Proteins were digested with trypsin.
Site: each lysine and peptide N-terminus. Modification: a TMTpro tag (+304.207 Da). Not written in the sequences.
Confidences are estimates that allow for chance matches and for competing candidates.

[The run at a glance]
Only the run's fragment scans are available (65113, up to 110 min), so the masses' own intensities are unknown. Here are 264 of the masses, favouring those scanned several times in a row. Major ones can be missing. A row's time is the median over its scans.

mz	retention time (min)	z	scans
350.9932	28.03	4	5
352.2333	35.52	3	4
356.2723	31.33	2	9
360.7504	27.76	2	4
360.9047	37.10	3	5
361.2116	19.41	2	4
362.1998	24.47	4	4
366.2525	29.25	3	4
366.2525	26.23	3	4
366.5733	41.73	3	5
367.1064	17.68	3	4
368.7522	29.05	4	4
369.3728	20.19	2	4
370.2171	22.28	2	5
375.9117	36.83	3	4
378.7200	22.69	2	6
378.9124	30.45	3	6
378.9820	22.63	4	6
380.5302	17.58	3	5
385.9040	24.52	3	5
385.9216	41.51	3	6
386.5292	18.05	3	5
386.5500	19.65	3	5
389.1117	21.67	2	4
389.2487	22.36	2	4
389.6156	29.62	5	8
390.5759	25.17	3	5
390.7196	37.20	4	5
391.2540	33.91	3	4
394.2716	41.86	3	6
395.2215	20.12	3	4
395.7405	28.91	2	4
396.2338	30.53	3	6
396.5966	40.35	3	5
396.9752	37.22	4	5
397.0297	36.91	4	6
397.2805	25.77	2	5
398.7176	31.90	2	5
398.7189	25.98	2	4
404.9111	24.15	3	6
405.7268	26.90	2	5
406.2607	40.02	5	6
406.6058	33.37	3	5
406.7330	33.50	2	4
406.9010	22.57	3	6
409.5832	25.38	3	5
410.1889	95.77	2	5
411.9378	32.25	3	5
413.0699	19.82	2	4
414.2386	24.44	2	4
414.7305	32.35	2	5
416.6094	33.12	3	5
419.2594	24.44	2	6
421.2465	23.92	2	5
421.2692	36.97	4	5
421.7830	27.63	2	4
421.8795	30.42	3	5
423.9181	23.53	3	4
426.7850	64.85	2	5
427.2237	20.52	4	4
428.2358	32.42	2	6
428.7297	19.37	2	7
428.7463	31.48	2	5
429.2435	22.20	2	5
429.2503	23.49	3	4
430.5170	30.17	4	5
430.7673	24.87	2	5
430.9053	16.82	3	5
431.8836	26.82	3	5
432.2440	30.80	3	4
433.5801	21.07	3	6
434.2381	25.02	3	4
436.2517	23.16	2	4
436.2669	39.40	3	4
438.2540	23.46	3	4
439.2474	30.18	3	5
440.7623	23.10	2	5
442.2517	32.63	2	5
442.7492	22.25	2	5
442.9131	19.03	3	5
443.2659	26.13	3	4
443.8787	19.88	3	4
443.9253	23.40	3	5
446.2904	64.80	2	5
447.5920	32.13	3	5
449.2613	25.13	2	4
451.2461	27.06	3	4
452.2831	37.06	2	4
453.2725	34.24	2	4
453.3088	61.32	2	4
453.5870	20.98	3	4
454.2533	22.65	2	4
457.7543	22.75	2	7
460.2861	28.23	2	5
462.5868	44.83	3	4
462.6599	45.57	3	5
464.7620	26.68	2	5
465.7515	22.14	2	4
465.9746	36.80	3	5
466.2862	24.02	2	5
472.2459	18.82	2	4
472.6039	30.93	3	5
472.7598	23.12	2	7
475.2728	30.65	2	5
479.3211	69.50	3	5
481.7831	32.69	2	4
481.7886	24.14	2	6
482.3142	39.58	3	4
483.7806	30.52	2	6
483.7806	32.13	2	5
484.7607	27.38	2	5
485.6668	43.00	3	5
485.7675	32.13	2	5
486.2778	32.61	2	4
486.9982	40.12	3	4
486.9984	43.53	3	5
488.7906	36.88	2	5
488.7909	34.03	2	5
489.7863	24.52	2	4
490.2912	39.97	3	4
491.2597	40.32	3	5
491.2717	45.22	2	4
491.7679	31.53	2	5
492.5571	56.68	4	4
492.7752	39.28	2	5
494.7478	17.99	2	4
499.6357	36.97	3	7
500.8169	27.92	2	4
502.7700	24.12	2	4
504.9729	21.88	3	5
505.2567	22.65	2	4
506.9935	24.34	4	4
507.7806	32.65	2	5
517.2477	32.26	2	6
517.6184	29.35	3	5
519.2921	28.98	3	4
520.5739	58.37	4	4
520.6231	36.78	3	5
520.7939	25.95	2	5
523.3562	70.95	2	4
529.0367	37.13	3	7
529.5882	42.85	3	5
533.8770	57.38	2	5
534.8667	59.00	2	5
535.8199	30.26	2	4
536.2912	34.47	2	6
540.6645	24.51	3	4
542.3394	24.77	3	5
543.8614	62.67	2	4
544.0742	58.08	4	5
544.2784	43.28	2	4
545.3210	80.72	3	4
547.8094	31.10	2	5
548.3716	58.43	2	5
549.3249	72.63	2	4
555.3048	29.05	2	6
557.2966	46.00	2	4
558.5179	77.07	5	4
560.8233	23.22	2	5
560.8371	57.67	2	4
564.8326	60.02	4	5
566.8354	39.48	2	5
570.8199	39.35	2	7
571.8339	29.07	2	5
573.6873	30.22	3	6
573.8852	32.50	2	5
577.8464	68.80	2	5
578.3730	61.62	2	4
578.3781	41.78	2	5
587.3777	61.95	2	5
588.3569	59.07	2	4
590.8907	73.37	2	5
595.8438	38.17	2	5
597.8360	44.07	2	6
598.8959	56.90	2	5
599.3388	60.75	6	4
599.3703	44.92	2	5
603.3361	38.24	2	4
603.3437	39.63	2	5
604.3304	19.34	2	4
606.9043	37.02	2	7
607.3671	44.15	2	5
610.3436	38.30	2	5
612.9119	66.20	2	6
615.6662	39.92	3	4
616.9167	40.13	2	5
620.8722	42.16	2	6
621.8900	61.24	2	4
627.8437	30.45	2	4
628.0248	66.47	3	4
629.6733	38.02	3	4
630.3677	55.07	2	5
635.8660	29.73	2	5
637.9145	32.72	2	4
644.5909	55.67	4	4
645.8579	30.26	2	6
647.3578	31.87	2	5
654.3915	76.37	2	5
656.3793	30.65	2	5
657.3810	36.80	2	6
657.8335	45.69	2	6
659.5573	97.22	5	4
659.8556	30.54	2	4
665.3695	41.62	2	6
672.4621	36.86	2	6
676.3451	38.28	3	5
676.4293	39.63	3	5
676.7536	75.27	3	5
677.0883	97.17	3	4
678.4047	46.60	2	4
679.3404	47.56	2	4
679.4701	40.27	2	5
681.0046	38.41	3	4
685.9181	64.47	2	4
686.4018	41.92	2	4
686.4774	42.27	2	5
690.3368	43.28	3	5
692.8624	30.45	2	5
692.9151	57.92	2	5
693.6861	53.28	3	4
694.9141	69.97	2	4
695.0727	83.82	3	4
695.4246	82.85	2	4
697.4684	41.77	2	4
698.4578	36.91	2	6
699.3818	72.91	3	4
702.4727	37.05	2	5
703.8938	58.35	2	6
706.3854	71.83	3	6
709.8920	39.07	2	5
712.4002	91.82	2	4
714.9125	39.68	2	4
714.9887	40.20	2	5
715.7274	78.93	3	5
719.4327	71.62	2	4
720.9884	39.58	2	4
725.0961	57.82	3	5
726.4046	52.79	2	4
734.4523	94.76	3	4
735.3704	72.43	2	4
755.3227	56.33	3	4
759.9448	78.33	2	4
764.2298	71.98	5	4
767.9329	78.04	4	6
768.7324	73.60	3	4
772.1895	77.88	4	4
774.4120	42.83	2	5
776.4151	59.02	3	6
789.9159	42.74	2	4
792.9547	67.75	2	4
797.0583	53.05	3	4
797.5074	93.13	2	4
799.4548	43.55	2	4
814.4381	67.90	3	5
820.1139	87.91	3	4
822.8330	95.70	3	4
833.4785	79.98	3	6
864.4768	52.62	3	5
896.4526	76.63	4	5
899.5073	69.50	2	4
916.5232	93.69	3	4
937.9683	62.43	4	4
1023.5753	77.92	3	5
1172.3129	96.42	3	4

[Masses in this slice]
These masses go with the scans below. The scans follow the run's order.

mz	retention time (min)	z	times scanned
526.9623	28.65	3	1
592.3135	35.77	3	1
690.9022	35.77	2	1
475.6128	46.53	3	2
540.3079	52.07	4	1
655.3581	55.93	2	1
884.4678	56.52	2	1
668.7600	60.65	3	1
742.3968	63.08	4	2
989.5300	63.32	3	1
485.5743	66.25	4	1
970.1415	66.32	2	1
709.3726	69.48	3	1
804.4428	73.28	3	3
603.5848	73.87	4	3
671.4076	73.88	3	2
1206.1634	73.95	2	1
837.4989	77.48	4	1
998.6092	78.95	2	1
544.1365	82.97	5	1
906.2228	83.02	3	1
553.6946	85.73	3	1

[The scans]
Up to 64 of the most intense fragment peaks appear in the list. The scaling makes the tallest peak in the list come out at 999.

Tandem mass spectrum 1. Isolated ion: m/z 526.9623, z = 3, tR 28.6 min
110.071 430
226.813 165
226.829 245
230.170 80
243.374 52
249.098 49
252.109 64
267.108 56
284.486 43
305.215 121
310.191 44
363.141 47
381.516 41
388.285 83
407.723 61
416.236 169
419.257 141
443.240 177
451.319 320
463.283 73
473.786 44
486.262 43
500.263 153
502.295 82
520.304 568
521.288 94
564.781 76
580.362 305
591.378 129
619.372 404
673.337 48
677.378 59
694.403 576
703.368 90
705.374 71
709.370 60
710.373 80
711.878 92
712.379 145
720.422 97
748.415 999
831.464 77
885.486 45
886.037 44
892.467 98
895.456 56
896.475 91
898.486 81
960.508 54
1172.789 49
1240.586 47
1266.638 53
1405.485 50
Proposed peptide: NTVEHNEK (very strong)
Assignments: 748.415 = b4, 694.403 = y3, 520.304 = b2, 110.071 = immonium H, 619.372 = b3, 451.319 = y1, 580.362 = y2, 443.240 = b5++, 416.236 = y4++, 500.263 = b6++, 419.257 = b1, 591.378 = a3, 305.215 = whole tag, 720.422 = a4, 521.288 = parent-NH3+++, 502.295 = b2-H2O, 831.464 = y4, 564.781 = b7++, 252.109 = HN internal, 407.723 = y4-NH3++, 677.378 = y3-NH3, 267.108 = EH internal, 960.508 = y5, 249.098 = EH-H2O internal

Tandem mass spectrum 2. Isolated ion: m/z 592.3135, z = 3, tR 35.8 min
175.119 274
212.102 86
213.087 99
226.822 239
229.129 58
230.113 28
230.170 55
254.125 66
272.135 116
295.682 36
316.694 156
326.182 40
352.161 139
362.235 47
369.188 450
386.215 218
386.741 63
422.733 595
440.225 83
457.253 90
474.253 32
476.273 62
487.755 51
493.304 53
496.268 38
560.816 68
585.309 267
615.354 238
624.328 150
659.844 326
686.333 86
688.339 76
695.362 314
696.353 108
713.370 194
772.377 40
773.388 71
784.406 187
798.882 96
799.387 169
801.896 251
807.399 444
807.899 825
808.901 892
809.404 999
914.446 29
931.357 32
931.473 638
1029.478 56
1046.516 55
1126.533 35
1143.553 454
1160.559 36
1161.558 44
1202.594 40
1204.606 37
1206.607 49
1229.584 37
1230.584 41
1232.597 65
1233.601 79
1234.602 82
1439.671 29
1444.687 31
Proposed peptide: GGGRPDFAQGAAPNR (very strong)
Assignments: 931.473 = y9, 422.733 = b6++, 1143.553 = y11, 369.188 = y3-NH3, 659.844 = b11++, 695.362 = b12++, 175.119 = y1, 585.309 = y6, 615.354 = b4-NH3, 386.215 = y3, 713.370 = y7, 784.406 = y8, 316.694 = b4++, 624.328 = b10++, 272.135 = y2-NH3, 213.087 = PD internal, 457.253 = y4, 212.102 = PN internal, 440.225 = y4-NH3, 229.129 = y4++, 1029.478 = y10-NH3, 487.755 = b7-NH3++, 362.235 = b1, 496.268 = b7++, 1126.533 = y11-NH3, 914.446 = y9-NH3

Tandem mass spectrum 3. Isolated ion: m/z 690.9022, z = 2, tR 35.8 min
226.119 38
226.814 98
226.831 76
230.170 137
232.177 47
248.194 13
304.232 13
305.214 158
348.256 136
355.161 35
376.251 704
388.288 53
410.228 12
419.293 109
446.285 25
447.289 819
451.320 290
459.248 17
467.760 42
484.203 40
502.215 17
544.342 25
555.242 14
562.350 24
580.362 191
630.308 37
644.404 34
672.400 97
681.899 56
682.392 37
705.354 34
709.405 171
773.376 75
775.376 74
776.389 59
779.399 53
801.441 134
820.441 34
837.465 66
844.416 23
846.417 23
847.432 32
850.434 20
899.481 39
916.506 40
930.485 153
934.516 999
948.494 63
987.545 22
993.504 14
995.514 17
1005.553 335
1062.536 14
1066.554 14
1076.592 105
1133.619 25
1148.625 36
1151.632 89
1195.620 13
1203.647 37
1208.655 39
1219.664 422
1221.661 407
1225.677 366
Proposed peptide: AAPQEEK (very strong)
Assignments: 934.516 = y5, 447.289 = b2, 376.251 = b1, 1005.553 = y6, 451.320 = y1, 580.362 = y2, 709.405 = y3, 305.214 = whole tag, 930.485 = b6, 348.256 = a1, 801.441 = b5, 419.293 = a2, 672.400 = b4, 837.465 = y4, 681.899 = parent-H2O++, 467.760 = y5++, 916.506 = y5-H2O, 484.203 = PQEE internal, 226.119 = PQ internal, 682.392 = parent-NH3++, 355.161 = PQE internal, 644.404 = a4, 820.441 = y4-NH3, 544.342 = b3, 562.350 = y2-H2O, 987.545 = y6-H2O, 459.248 = y5-NH3++, 410.228 = y4-H2O++

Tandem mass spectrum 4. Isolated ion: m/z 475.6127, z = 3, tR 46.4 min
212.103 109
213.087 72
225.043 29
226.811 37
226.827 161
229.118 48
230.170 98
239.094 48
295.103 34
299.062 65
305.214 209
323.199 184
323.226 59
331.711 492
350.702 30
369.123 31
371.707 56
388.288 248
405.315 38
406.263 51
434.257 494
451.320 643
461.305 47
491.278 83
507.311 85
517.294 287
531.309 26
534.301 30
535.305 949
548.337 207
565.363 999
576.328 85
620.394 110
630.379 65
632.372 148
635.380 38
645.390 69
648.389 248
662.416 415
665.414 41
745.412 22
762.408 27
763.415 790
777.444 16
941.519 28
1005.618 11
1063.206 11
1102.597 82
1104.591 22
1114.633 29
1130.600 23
Proposed peptide: ETLDPNK (very strong)
Assignments: 565.363 = y2, 535.305 = b2, 763.415 = b4, 451.320 = y1, 434.257 = b1, 331.711 = y3++, 662.416 = y3, 517.294 = b2-H2O, 648.389 = b3, 305.214 = whole tag, 548.337 = y2-NH3, 323.199 = y3-NH3++, 620.394 = a3, 212.103 = PN internal, 507.311 = a2, 213.087 = DP internal, 645.390 = y3-NH3, 630.379 = b3-H2O, 406.263 = a1, 229.118 = LD internal, 745.412 = b4-H2O, 777.444 = y4

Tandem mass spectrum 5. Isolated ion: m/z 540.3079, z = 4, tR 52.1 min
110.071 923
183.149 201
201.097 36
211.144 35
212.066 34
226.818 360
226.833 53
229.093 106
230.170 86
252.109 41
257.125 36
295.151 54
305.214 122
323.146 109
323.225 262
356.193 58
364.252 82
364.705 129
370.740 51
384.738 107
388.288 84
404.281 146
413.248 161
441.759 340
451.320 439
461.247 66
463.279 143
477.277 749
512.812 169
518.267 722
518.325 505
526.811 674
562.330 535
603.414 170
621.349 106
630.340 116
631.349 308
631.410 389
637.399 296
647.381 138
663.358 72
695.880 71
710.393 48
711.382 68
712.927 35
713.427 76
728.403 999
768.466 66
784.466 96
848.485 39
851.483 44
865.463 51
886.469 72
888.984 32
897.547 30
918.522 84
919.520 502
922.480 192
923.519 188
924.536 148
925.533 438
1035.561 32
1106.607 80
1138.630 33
Proposed peptide: VNIHGGAVAIGHPIGASGAR (very strong)
Assignments: 728.403 = y8, 110.071 = immonium H, 477.277 = b7++, 518.267 = y6, 526.811 = b8++, 562.330 = b9++, 518.325 = b2, 919.520 = b17-H2O++, 631.410 = b3, 441.759 = b6++, 631.349 = y7, 183.149 = PI-CO internal, 922.480 = y10, 603.414 = a3, 413.248 = b5++, 404.281 = b1, 647.381 = b11++, 364.705 = y8++, 305.214 = whole tag, 630.340 = y14-NH3++, 323.146 = HGGA internal, 384.738 = b4++, 1106.607 = y12, 695.880 = y16++, 711.382 = y8-NH3, 461.247 = y5, 768.466 = b4, 356.193 = y8-NH3++, 865.463 = y9, 710.393 = y8-H2O, 252.109 = HGG internal, 211.144 = PI internal, 1035.561 = y11

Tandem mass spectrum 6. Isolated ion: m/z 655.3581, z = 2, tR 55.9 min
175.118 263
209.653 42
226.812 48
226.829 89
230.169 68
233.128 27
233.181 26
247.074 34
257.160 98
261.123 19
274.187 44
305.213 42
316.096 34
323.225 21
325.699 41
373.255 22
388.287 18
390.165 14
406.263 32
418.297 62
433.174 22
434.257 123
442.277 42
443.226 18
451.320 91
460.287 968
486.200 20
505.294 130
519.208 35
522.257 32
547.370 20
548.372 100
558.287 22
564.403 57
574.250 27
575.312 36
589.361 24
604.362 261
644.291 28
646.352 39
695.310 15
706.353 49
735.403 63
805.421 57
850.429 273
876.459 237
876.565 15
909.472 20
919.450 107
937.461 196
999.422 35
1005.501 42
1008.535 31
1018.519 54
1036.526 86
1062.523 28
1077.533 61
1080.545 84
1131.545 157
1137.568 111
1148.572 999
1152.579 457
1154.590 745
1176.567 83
Proposed peptide: EAVMDSVVR (very strong)
Assignments: 460.287 = y4, 850.429 = b5, 175.118 = y1, 604.362 = b3, 876.459 = y8, 937.461 = b6, 505.294 = b2, 434.257 = b1, 919.450 = b6-H2O, 257.160 = y2-NH3, 1036.526 = b7, 735.403 = b4, 805.421 = y7, 1018.519 = b7-H2O, 706.353 = y6, 274.187 = y2, 305.213 = whole tag, 442.277 = y4-H2O, 646.352 = parent-H2O++, 575.312 = y5, 247.074 = MD internal, 406.263 = a1, 1008.535 = a7, 433.174 = VMDS internal, 373.255 = y3, 558.287 = y5-NH3, 909.472 = a6

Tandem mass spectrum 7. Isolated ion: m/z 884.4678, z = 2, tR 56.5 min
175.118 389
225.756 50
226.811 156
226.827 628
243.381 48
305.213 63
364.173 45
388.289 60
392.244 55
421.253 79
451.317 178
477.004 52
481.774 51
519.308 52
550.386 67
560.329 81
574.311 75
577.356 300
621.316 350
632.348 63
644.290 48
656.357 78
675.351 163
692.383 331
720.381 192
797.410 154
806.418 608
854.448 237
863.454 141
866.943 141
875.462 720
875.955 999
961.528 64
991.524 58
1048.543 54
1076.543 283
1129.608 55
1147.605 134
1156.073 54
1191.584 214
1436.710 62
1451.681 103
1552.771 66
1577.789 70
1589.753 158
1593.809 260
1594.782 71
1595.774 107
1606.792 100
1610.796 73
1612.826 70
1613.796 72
Proposed peptide: SNDVIQDDVFRR (very strong)
Assignments: 875.955 = parent-NH3++, 875.462 = parent-H2O++, 175.118 = y1, 621.316 = b3, 692.383 = y5, 577.356 = y4, 1076.543 = b7, 1593.809 = b11, 1191.584 = b8, 720.381 = b4, 675.351 = y5-NH3, 797.410 = b11++, 1147.605 = y9, 560.329 = y4-NH3, 574.311 = y9++, 961.528 = b6, 305.213 = whole tag, 392.244 = b1, 1129.608 = y9-H2O, 1048.543 = y8

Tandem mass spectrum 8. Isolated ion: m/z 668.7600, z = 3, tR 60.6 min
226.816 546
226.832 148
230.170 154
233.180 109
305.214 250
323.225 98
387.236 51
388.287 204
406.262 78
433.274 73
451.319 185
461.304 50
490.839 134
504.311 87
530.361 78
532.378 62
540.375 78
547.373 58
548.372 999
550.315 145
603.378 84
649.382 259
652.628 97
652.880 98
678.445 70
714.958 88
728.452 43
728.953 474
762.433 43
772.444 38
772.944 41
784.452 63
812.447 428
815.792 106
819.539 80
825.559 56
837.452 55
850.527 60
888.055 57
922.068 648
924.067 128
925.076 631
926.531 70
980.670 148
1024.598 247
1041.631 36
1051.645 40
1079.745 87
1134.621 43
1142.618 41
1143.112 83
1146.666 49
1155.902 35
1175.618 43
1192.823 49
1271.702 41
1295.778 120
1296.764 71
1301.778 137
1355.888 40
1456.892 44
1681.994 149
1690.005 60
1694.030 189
Proposed peptide: TGSVYIVKPK (very strong)
Assignments: 548.372 = y2, 728.953 = b8++, 812.447 = b5, 649.382 = b4, 305.214 = whole tag, 1024.598 = b7, 451.319 = y1, 980.670 = y3, 550.315 = b3, 490.839 = y3++, 1079.745 = y4, 406.262 = b1, 530.361 = y2-H2O, 540.375 = y4++, 678.445 = y6++, 784.452 = a5, 1192.823 = y5, 1456.892 = b8, 1355.888 = y6

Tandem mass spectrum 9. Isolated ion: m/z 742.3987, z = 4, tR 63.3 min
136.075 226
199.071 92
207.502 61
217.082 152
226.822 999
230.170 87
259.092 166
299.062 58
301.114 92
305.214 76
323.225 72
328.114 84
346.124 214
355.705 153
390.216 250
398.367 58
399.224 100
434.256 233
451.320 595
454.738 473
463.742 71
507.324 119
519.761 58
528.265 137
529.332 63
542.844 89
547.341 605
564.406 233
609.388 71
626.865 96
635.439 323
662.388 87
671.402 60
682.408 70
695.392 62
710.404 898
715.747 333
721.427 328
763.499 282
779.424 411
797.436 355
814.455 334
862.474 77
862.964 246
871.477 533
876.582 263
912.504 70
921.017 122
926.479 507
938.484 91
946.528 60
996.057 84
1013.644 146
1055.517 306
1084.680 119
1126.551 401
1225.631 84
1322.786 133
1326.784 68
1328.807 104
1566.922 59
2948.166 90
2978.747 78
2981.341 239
Proposed peptide: ELYSEEAVNGETQQAHLQAIK (very strong)
Assignments: 710.404 = b3, 547.341 = b2, 451.320 = y1, 871.477 = y13++, 926.479 = b5, 779.424 = b4-H2O, 1126.551 = b7, 797.436 = b4, 814.455 = y12++, 721.427 = y10++, 635.439 = y3, 1055.517 = b6, 763.499 = y4, 876.582 = y5, 862.964 = y13-NH3++, 564.406 = y2, 434.256 = b1, 136.075 = immonium Y, 346.124 = SEE internal, 259.092 = EE internal, 217.082 = SE internal, 1013.644 = y6, 921.017 = y14++, 507.324 = y6++, 1084.680 = y7, 301.114 = NGE internal, 199.071 = SE-H2O internal, 542.844 = y7++, 662.388 = y9-NH3++, 328.114 = SEE-H2O internal, 1225.631 = b8, 862.474 = y13-H2O++, 305.214 = whole tag, 682.408 = a3, 912.504 = y14-NH3++, 529.332 = b2-H2O

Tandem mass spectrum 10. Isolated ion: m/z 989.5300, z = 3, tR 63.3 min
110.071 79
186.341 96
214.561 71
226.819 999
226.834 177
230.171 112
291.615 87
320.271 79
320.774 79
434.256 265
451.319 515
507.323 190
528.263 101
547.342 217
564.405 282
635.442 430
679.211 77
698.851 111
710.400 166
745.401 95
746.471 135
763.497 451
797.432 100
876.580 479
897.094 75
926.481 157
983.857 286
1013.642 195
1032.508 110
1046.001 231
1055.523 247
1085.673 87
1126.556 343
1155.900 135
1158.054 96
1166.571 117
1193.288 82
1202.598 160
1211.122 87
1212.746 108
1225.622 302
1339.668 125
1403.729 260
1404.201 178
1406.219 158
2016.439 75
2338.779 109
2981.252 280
Same neutral mass as scan 9, in a different charge state and at about the same time. Recurring here: that scan's b8, y1, y2, y3, y4, y5, y6 and y6++.
Proposed peptide: ELYSEEAVNGETQQAHLQAIK (very strong)
Assignments: 451.319 = y1, 876.580 = y5, 763.497 = y4, 635.442 = y3, 1126.556 = b7, 1225.622 = b8, 983.857 = parent-NH3+++, 564.405 = y2, 434.256 = b1, 1055.523 = b6, 1046.001 = b16++, 547.342 = b2, 1013.642 = y6, 507.323 = y6++, 710.400 = b3, 926.481 = b5, 746.471 = y4-NH3, 1339.668 = b9, 1166.571 = b18++, 1212.746 = y8, 797.432 = b4, 1158.054 = b18-NH3++, 110.071 = immonium H

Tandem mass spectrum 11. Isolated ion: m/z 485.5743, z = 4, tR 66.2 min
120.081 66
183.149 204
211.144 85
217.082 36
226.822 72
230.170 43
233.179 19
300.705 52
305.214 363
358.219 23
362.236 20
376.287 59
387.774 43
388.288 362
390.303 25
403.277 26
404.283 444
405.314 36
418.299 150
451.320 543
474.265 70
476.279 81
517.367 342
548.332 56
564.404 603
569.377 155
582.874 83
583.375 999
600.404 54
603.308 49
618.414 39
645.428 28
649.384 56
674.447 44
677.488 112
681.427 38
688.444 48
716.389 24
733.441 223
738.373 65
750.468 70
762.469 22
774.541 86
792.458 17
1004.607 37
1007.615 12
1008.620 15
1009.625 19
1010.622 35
Proposed peptide: VITDKPIIK (very strong)
Assignments: 583.375 = b5++, 564.404 = y2, 451.320 = y1, 404.283 = b1, 305.214 = whole tag, 517.367 = b2, 733.441 = b4, 183.149 = PI-CO internal, 677.488 = y3, 774.541 = y4, 211.144 = PI internal, 376.287 = a1, 649.384 = TDK internal, 548.332 = DK internal, 600.404 = b3-H2O, 688.444 = b7++, 387.774 = y4++, 618.414 = b3, 217.082 = TD internal, 762.469 = ITDK internal
Likely co-fragmented peptide: GNFDLEGLER, charge 3, m/z 485.26; its peaks: 474.265 = y4, 476.279 = b2, 603.308 = y5, 716.389 = y6, 738.373 = b4

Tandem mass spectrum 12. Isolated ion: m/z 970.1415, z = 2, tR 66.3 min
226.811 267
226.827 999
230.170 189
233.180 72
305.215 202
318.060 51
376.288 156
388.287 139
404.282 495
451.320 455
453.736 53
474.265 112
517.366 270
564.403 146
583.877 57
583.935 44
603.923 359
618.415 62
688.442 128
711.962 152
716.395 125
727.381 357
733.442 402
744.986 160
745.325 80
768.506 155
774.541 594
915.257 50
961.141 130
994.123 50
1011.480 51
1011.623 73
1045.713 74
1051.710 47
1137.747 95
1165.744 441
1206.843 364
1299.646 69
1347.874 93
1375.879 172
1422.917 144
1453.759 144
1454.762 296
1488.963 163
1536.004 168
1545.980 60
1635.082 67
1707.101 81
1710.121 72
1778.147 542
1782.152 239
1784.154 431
The same neutral mass as scan 11, at another charge and at about the same time. Recurring here: that scan's b1, b2, b3, b4, b7++, y1, y2 and y4.
Proposed peptide: VITDKPIIK (very strong)
Assignments: 774.541 = y4, 404.282 = b1, 451.320 = y1, 1165.744 = b5, 733.442 = b4, 1206.843 = y5, 603.923 = y5++, 517.366 = b2, 305.215 = whole tag, 1375.879 = b7, 1536.004 = y8, 1488.963 = b8, 744.986 = b8++, 376.288 = a1, 768.506 = y8++, 711.962 = y7++, 564.403 = y2, 1422.917 = y7, 961.141 = parent-H2O++, 688.442 = b7++, 1137.747 = a5, 618.415 = b3

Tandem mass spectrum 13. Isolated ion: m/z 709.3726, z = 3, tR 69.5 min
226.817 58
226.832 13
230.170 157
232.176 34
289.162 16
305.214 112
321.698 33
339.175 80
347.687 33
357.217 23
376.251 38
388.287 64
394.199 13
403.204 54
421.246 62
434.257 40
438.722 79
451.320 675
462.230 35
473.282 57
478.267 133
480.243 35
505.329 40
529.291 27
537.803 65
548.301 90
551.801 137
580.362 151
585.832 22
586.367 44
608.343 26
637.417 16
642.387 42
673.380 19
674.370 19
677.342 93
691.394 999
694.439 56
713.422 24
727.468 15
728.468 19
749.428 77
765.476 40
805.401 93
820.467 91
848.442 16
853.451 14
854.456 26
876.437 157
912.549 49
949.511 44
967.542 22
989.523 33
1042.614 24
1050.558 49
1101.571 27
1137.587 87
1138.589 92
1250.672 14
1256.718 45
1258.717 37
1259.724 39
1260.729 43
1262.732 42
Proposed peptide: EGGEQAISTEAYIALNR (very strong)
Assignments: 876.437 = b6, 305.214 = whole tag, 677.342 = b4, 805.401 = b5, 1138.589 = y10 isotope, 820.467 = y7, 548.301 = b3, 1137.587 = y10, 749.428 = y6, 473.282 = y4, 1050.558 = y9, 949.511 = y8, 586.367 = y5, 434.257 = b1, 989.523 = b7, 848.442 = a6, 289.162 = y2, 1250.672 = y11
Likely co-fragmented peptide: TVHAQNFIFAGSVK, charge 3, m/z 709.74; its peaks: 451.320 = y1, 505.329 = b2, 637.417 = y3, 642.387 = b3, 694.439 = y4, 713.422 = b4, 765.476 = y5, 912.549 = y6

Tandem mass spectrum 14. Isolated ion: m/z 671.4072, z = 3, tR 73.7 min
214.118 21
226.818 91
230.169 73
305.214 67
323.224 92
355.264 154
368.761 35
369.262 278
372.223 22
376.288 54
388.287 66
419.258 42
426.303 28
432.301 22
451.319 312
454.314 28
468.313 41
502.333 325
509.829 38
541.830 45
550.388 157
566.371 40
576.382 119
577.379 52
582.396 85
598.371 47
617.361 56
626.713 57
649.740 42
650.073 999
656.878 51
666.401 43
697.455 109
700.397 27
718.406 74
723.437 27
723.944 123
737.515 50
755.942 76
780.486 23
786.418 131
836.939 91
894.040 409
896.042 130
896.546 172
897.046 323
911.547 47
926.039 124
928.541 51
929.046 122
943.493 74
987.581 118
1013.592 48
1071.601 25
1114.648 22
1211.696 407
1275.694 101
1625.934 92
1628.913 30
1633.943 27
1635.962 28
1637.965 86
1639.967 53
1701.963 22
Proposed peptide: KPTM(ox)LVTDLTLR (very strong)
Assignments: 650.073 = parent-CH4SO+++, 1211.696 = y11-CH4SO, 502.333 = y4, 369.262 = b1++, 1275.694 = y11, 755.942 = b8++, 718.406 = y6, 305.214 = whole tag, 617.361 = y5, 737.515 = b1, 1013.592 = y9-CH4SO, 598.371 = b5++, 541.830 = b4++, 468.313 = b3++, 700.397 = y6-H2O, 372.223 = y3-NH3, 1114.648 = y10-CH4SO

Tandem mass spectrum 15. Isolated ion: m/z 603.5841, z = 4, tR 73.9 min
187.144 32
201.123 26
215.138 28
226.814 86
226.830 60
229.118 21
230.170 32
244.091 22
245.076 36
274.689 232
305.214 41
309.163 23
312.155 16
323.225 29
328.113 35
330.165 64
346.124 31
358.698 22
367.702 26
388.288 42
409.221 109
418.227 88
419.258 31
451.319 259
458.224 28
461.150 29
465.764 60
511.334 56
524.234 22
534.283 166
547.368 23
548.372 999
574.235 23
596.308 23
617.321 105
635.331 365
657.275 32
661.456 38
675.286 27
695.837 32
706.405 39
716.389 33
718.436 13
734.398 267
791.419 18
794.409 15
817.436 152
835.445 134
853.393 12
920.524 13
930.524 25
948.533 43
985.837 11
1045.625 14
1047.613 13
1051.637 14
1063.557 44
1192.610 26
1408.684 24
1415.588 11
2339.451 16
Proposed peptide: GGDTVTLN(deam)ETDLTQIPK (very strong)
Assignments: 548.372 = y2, 635.331 = b4, 734.398 = b5, 451.319 = y1, 274.689 = y2++, 534.283 = b3, 817.436 = b6-H2O, 835.445 = b6, 617.321 = b4-H2O, 330.165 = TLN(deam) internal, 1063.557 = b8, 948.533 = b7, 305.214 = whole tag, 706.405 = a5, 661.456 = y3, 245.076 = N(deam)E internal, 328.113 = N(deam)ET-H2O internal, 716.389 = b5-H2O, 187.144 = TL-CO internal, 419.258 = b2, 346.124 = N(deam)ET internal, 461.150 = N(deam)ETD internal, 458.224 = DLTQ internal, 215.138 = TL internal, 201.123 = TV internal, 1192.610 = b9, 930.524 = b7-H2O, 1408.684 = b11, 229.118 = LN(deam) internal, 312.155 = TLN(deam)-H2O internal

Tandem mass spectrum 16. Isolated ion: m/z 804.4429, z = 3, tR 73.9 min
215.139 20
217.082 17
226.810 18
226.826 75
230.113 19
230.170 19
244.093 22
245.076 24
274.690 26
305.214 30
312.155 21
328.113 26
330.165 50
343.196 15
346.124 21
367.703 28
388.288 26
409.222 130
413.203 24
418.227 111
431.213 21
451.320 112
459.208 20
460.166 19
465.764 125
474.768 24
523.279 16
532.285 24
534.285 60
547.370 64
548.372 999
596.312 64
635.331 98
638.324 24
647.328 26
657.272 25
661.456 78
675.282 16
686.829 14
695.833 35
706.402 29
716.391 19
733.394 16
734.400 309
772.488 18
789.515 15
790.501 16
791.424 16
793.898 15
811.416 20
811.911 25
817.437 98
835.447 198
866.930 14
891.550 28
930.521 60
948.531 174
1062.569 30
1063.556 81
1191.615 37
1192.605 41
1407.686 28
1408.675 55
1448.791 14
Same neutral mass as scan 15, at another charge and at about the same time. Shared peaks include that scan's b7, b8, b9, b11, y1, y2, y2++ and y3.
Proposed peptide: GGDTVTLN(deam)ETDLTQIPK (moderate); or GGDTVTLNETDLTQ(deam)IPK (very weak)
Assignments, taking the likeliest candidate: 548.372 = y2, 734.400 = b5, 835.447 = b6, 948.531 = b7, 451.320 = y1, 817.437 = b6-H2O, 635.331 = b4, 1063.556 = b8, 661.456 = y3, 930.521 = b7-H2O, 534.285 = b3, 1408.675 = b11, 330.165 = TLN(deam) internal, 1192.605 = b9, 305.214 = whole tag, 706.402 = a5, 328.113 = N(deam)ET-H2O internal, 274.690 = y2++, 245.076 = N(deam)E internal, 312.155 = TLN(deam)-H2O internal, 346.124 = N(deam)ET internal, 431.213 = TDLT internal, 215.139 = TL internal, 459.208 = TLN(deam)E internal, 230.113 = TQ internal, 716.391 = b5-H2O, 772.488 = y4-NH3, 217.082 = DT internal, 343.196 = LTQ internal, 789.515 = y4

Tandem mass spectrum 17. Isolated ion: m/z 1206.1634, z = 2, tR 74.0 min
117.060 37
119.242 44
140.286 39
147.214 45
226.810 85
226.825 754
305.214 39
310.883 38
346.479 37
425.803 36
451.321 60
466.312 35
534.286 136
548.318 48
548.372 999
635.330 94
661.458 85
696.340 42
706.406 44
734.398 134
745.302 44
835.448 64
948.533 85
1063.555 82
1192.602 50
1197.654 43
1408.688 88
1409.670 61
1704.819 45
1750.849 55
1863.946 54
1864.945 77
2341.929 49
The same neutral mass as scan 15, at another charge and at about the same time. Shared peaks include that scan's b6, b7, b8, b9, b11, y1, y2 and y3.
Proposed peptide: GGDTVTLN(deam)ETDLTQIPK (very strong)
Assignments: 548.372 = y2, 534.286 = b3, 734.398 = b5, 635.330 = b4, 1408.688 = b11, 661.458 = y3, 948.533 = b7, 1063.555 = b8, 1864.945 = b15 isotope, 835.448 = b6, 451.321 = y1, 1750.849 = b14, 1863.946 = b15, 1192.602 = b9, 706.406 = a5, 1197.654 = parent-NH3++, 305.214 = whole tag

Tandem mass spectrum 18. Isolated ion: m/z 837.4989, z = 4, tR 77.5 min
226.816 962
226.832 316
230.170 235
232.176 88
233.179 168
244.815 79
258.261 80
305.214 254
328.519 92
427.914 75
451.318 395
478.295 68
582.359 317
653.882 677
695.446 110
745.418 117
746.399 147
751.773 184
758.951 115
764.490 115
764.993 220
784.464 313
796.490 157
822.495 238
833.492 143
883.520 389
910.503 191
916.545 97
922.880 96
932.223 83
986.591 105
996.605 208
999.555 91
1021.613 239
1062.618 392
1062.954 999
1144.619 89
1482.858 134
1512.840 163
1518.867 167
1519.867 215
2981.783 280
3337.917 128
Proposed peptide: SGPAEQKPLSTDKVISTLMK (very strong)
Assignments: 653.882 = b7++, 451.318 = y1, 883.520 = y5, 582.359 = y2, 784.464 = b14+++, 305.214 = whole tag, 996.605 = y6, 910.503 = b12++, 796.490 = y4, 746.399 = b5, 764.490 = y8++, 758.951 = b9++, 695.446 = y3

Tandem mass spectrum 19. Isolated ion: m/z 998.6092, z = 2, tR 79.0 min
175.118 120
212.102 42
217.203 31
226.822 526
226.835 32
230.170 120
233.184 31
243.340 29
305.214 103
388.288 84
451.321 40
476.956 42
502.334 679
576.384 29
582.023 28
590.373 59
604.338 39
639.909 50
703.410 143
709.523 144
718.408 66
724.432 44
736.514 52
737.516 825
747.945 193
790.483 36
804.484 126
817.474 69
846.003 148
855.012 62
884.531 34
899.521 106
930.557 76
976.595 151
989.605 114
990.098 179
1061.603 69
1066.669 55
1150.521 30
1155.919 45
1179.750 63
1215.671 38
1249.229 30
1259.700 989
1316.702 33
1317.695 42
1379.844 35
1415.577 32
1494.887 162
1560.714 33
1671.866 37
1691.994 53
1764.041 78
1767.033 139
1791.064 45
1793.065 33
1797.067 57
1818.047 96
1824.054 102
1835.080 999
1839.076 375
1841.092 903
Compared with scan 14, the neutral mass is about 16.00 Da lighter. The peaks in common include that scan's b1, y4 and y6. Moved by the same mass, divided by the ion's charge: scan 14's b8++ to 747.945, y11 to 1259.700.
Proposed peptide: KPTMLVTDLTLR (very strong)
Assignments: 1259.700 = y11, 737.516 = b1, 502.334 = y4, 747.945 = b8++, 990.098 = parent-NH3++, 1494.887 = b8, 846.003 = b10-H2O++, 709.523 = a1, 804.484 = b9++, 175.118 = y1, 989.605 = parent-H2O++, 305.214 = whole tag, 930.557 = y8, 817.474 = y7, 1061.603 = y9, 718.408 = y6, 1179.750 = b5, 855.012 = b10++, 1066.669 = b4, 1691.994 = b10-NH3, 639.909 = b6++, 1379.844 = b7

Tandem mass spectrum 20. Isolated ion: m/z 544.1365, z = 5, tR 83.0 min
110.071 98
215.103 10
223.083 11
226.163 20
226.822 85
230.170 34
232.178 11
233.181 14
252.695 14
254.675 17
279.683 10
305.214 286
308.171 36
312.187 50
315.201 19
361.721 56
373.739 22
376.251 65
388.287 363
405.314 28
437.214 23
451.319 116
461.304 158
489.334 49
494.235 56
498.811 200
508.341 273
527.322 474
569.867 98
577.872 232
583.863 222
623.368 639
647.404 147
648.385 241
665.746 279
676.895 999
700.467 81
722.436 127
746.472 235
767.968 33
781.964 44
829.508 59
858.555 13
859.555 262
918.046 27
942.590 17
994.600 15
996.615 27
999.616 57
Proposed peptide: AISAVIHGLEGPIKVN(deam)GK (very strong)
Assignments: 676.895 = b11++, 623.368 = y3, 527.322 = b8++, 305.214 = whole tag, 665.746 = b14+++, 508.341 = y2, 859.555 = b6, 648.385 = b10++, 746.472 = b5, 577.872 = y5++, 583.863 = b9++, 498.811 = b7++, 647.404 = b4, 722.436 = y4, 451.319 = y1, 110.071 = immonium H, 700.467 = GPIK internal, 376.251 = b1, 361.721 = y4++, 312.187 = y3++, 489.334 = b2, 781.964 = b13++, 308.171 = IHG internal, 996.615 = b7, 437.214 = HGLE internal, 226.163 = y1++, 254.675 = y2++, 215.103 = VN(deam) internal

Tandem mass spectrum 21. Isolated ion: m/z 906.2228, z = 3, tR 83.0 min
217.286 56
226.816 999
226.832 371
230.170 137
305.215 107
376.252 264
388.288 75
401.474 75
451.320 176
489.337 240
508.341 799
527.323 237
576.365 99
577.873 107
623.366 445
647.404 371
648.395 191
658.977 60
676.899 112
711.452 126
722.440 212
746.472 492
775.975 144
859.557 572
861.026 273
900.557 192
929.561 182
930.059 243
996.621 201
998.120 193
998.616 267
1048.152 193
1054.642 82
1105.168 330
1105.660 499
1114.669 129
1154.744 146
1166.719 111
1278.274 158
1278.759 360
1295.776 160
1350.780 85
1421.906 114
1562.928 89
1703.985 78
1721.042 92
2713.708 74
The same neutral mass as scan 20, in a different charge state and at about the same time. The peaks in common include that scan's b8++, b10++, b11++, y1, y2, y3, y4 and y5++.
Proposed peptide: AISAVIHGLEGPIKVN(deam)GK (very strong)
Assignments: 508.341 = y2, 859.557 = b6, 1105.660 = y16-H2O++, 746.472 = b5, 623.366 = y3, 647.404 = b4, 1105.168 = b16++, 861.026 = y11++, 998.616 = b14++ isotope, 376.252 = b1, 930.059 = y12++ isotope, 489.337 = b2, 527.323 = b8++, 722.440 = y4, 996.621 = b7, 998.120 = b14++, 900.557 = parent-NH3+++, 648.395 = b10++, 929.561 = y12++, 451.320 = y1, 1295.776 = b10, 1154.744 = y5, 775.975 = y9++, 1114.669 = y16++, 711.452 = y8++, 1421.906 = y8, 676.899 = b11++, 1166.719 = b9, 305.215 = whole tag, 577.873 = y5++, 576.365 = b3, 1721.042 = y11, 1562.928 = b13

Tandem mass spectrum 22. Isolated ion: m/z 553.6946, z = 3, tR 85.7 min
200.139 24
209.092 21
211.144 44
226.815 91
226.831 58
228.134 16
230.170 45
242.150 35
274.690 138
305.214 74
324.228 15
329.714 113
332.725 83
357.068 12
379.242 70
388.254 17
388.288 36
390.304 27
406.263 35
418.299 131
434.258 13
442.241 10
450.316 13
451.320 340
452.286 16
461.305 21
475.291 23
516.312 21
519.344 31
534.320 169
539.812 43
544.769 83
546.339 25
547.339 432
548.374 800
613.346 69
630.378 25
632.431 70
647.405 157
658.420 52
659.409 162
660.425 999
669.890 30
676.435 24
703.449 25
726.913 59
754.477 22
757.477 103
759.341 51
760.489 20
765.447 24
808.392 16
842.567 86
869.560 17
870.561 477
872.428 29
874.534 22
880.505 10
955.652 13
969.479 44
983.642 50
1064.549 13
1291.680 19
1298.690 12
Proposed peptide: LELPLIQPK (very strong)
Assignments: 660.425 = b3, 548.374 = y2, 870.561 = b5, 547.339 = b2, 451.320 = y1, 659.409 = y3-NH3, 274.690 = y2++, 418.299 = b1, 757.477 = b4, 842.567 = a5, 305.214 = whole tag, 632.431 = a3, 658.420 = y3-H2O, 983.642 = b6, 211.144 = LP internal, 242.150 = IQ internal, 519.344 = a2, 390.304 = a1, 676.435 = y3, 452.286 = PLIQ internal, 324.228 = LPL internal, 955.652 = a6

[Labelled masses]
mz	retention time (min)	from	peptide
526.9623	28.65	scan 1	NTVEHNEK
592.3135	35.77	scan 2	GGGRPDFAQGAAPNR
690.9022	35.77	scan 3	AAPQEEK
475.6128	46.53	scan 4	ETLDPNK
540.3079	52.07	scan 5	VNIHGGAVAIGHPIGASGAR
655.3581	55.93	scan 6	EAVMDSVVR
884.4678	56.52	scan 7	SNDVIQDDVFRR
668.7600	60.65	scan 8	TGSVYIVKPK
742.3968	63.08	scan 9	ELYSEEAVNGETQQAHLQAIK
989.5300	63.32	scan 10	ELYSEEAVNGETQQAHLQAIK
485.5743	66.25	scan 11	VITDKPIIK
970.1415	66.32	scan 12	VITDKPIIK
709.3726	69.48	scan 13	EGGEQAISTEAYIALNR
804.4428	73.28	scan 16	GGDTVTLN(deam)ETDLTQIPK (site uncertain)
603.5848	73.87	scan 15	GGDTVTLN(deam)ETDLTQIPK
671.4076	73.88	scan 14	KPTM(ox)LVTDLTLR
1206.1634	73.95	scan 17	GGDTVTLN(deam)ETDLTQIPK
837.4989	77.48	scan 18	SGPAEQKPLSTDKVISTLMK
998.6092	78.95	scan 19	KPTMLVTDLTLR
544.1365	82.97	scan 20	AISAVIHGLEGPIKVN(deam)GK
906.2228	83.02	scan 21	AISAVIHGLEGPIKVN(deam)GK
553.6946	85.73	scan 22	LELPLIQPK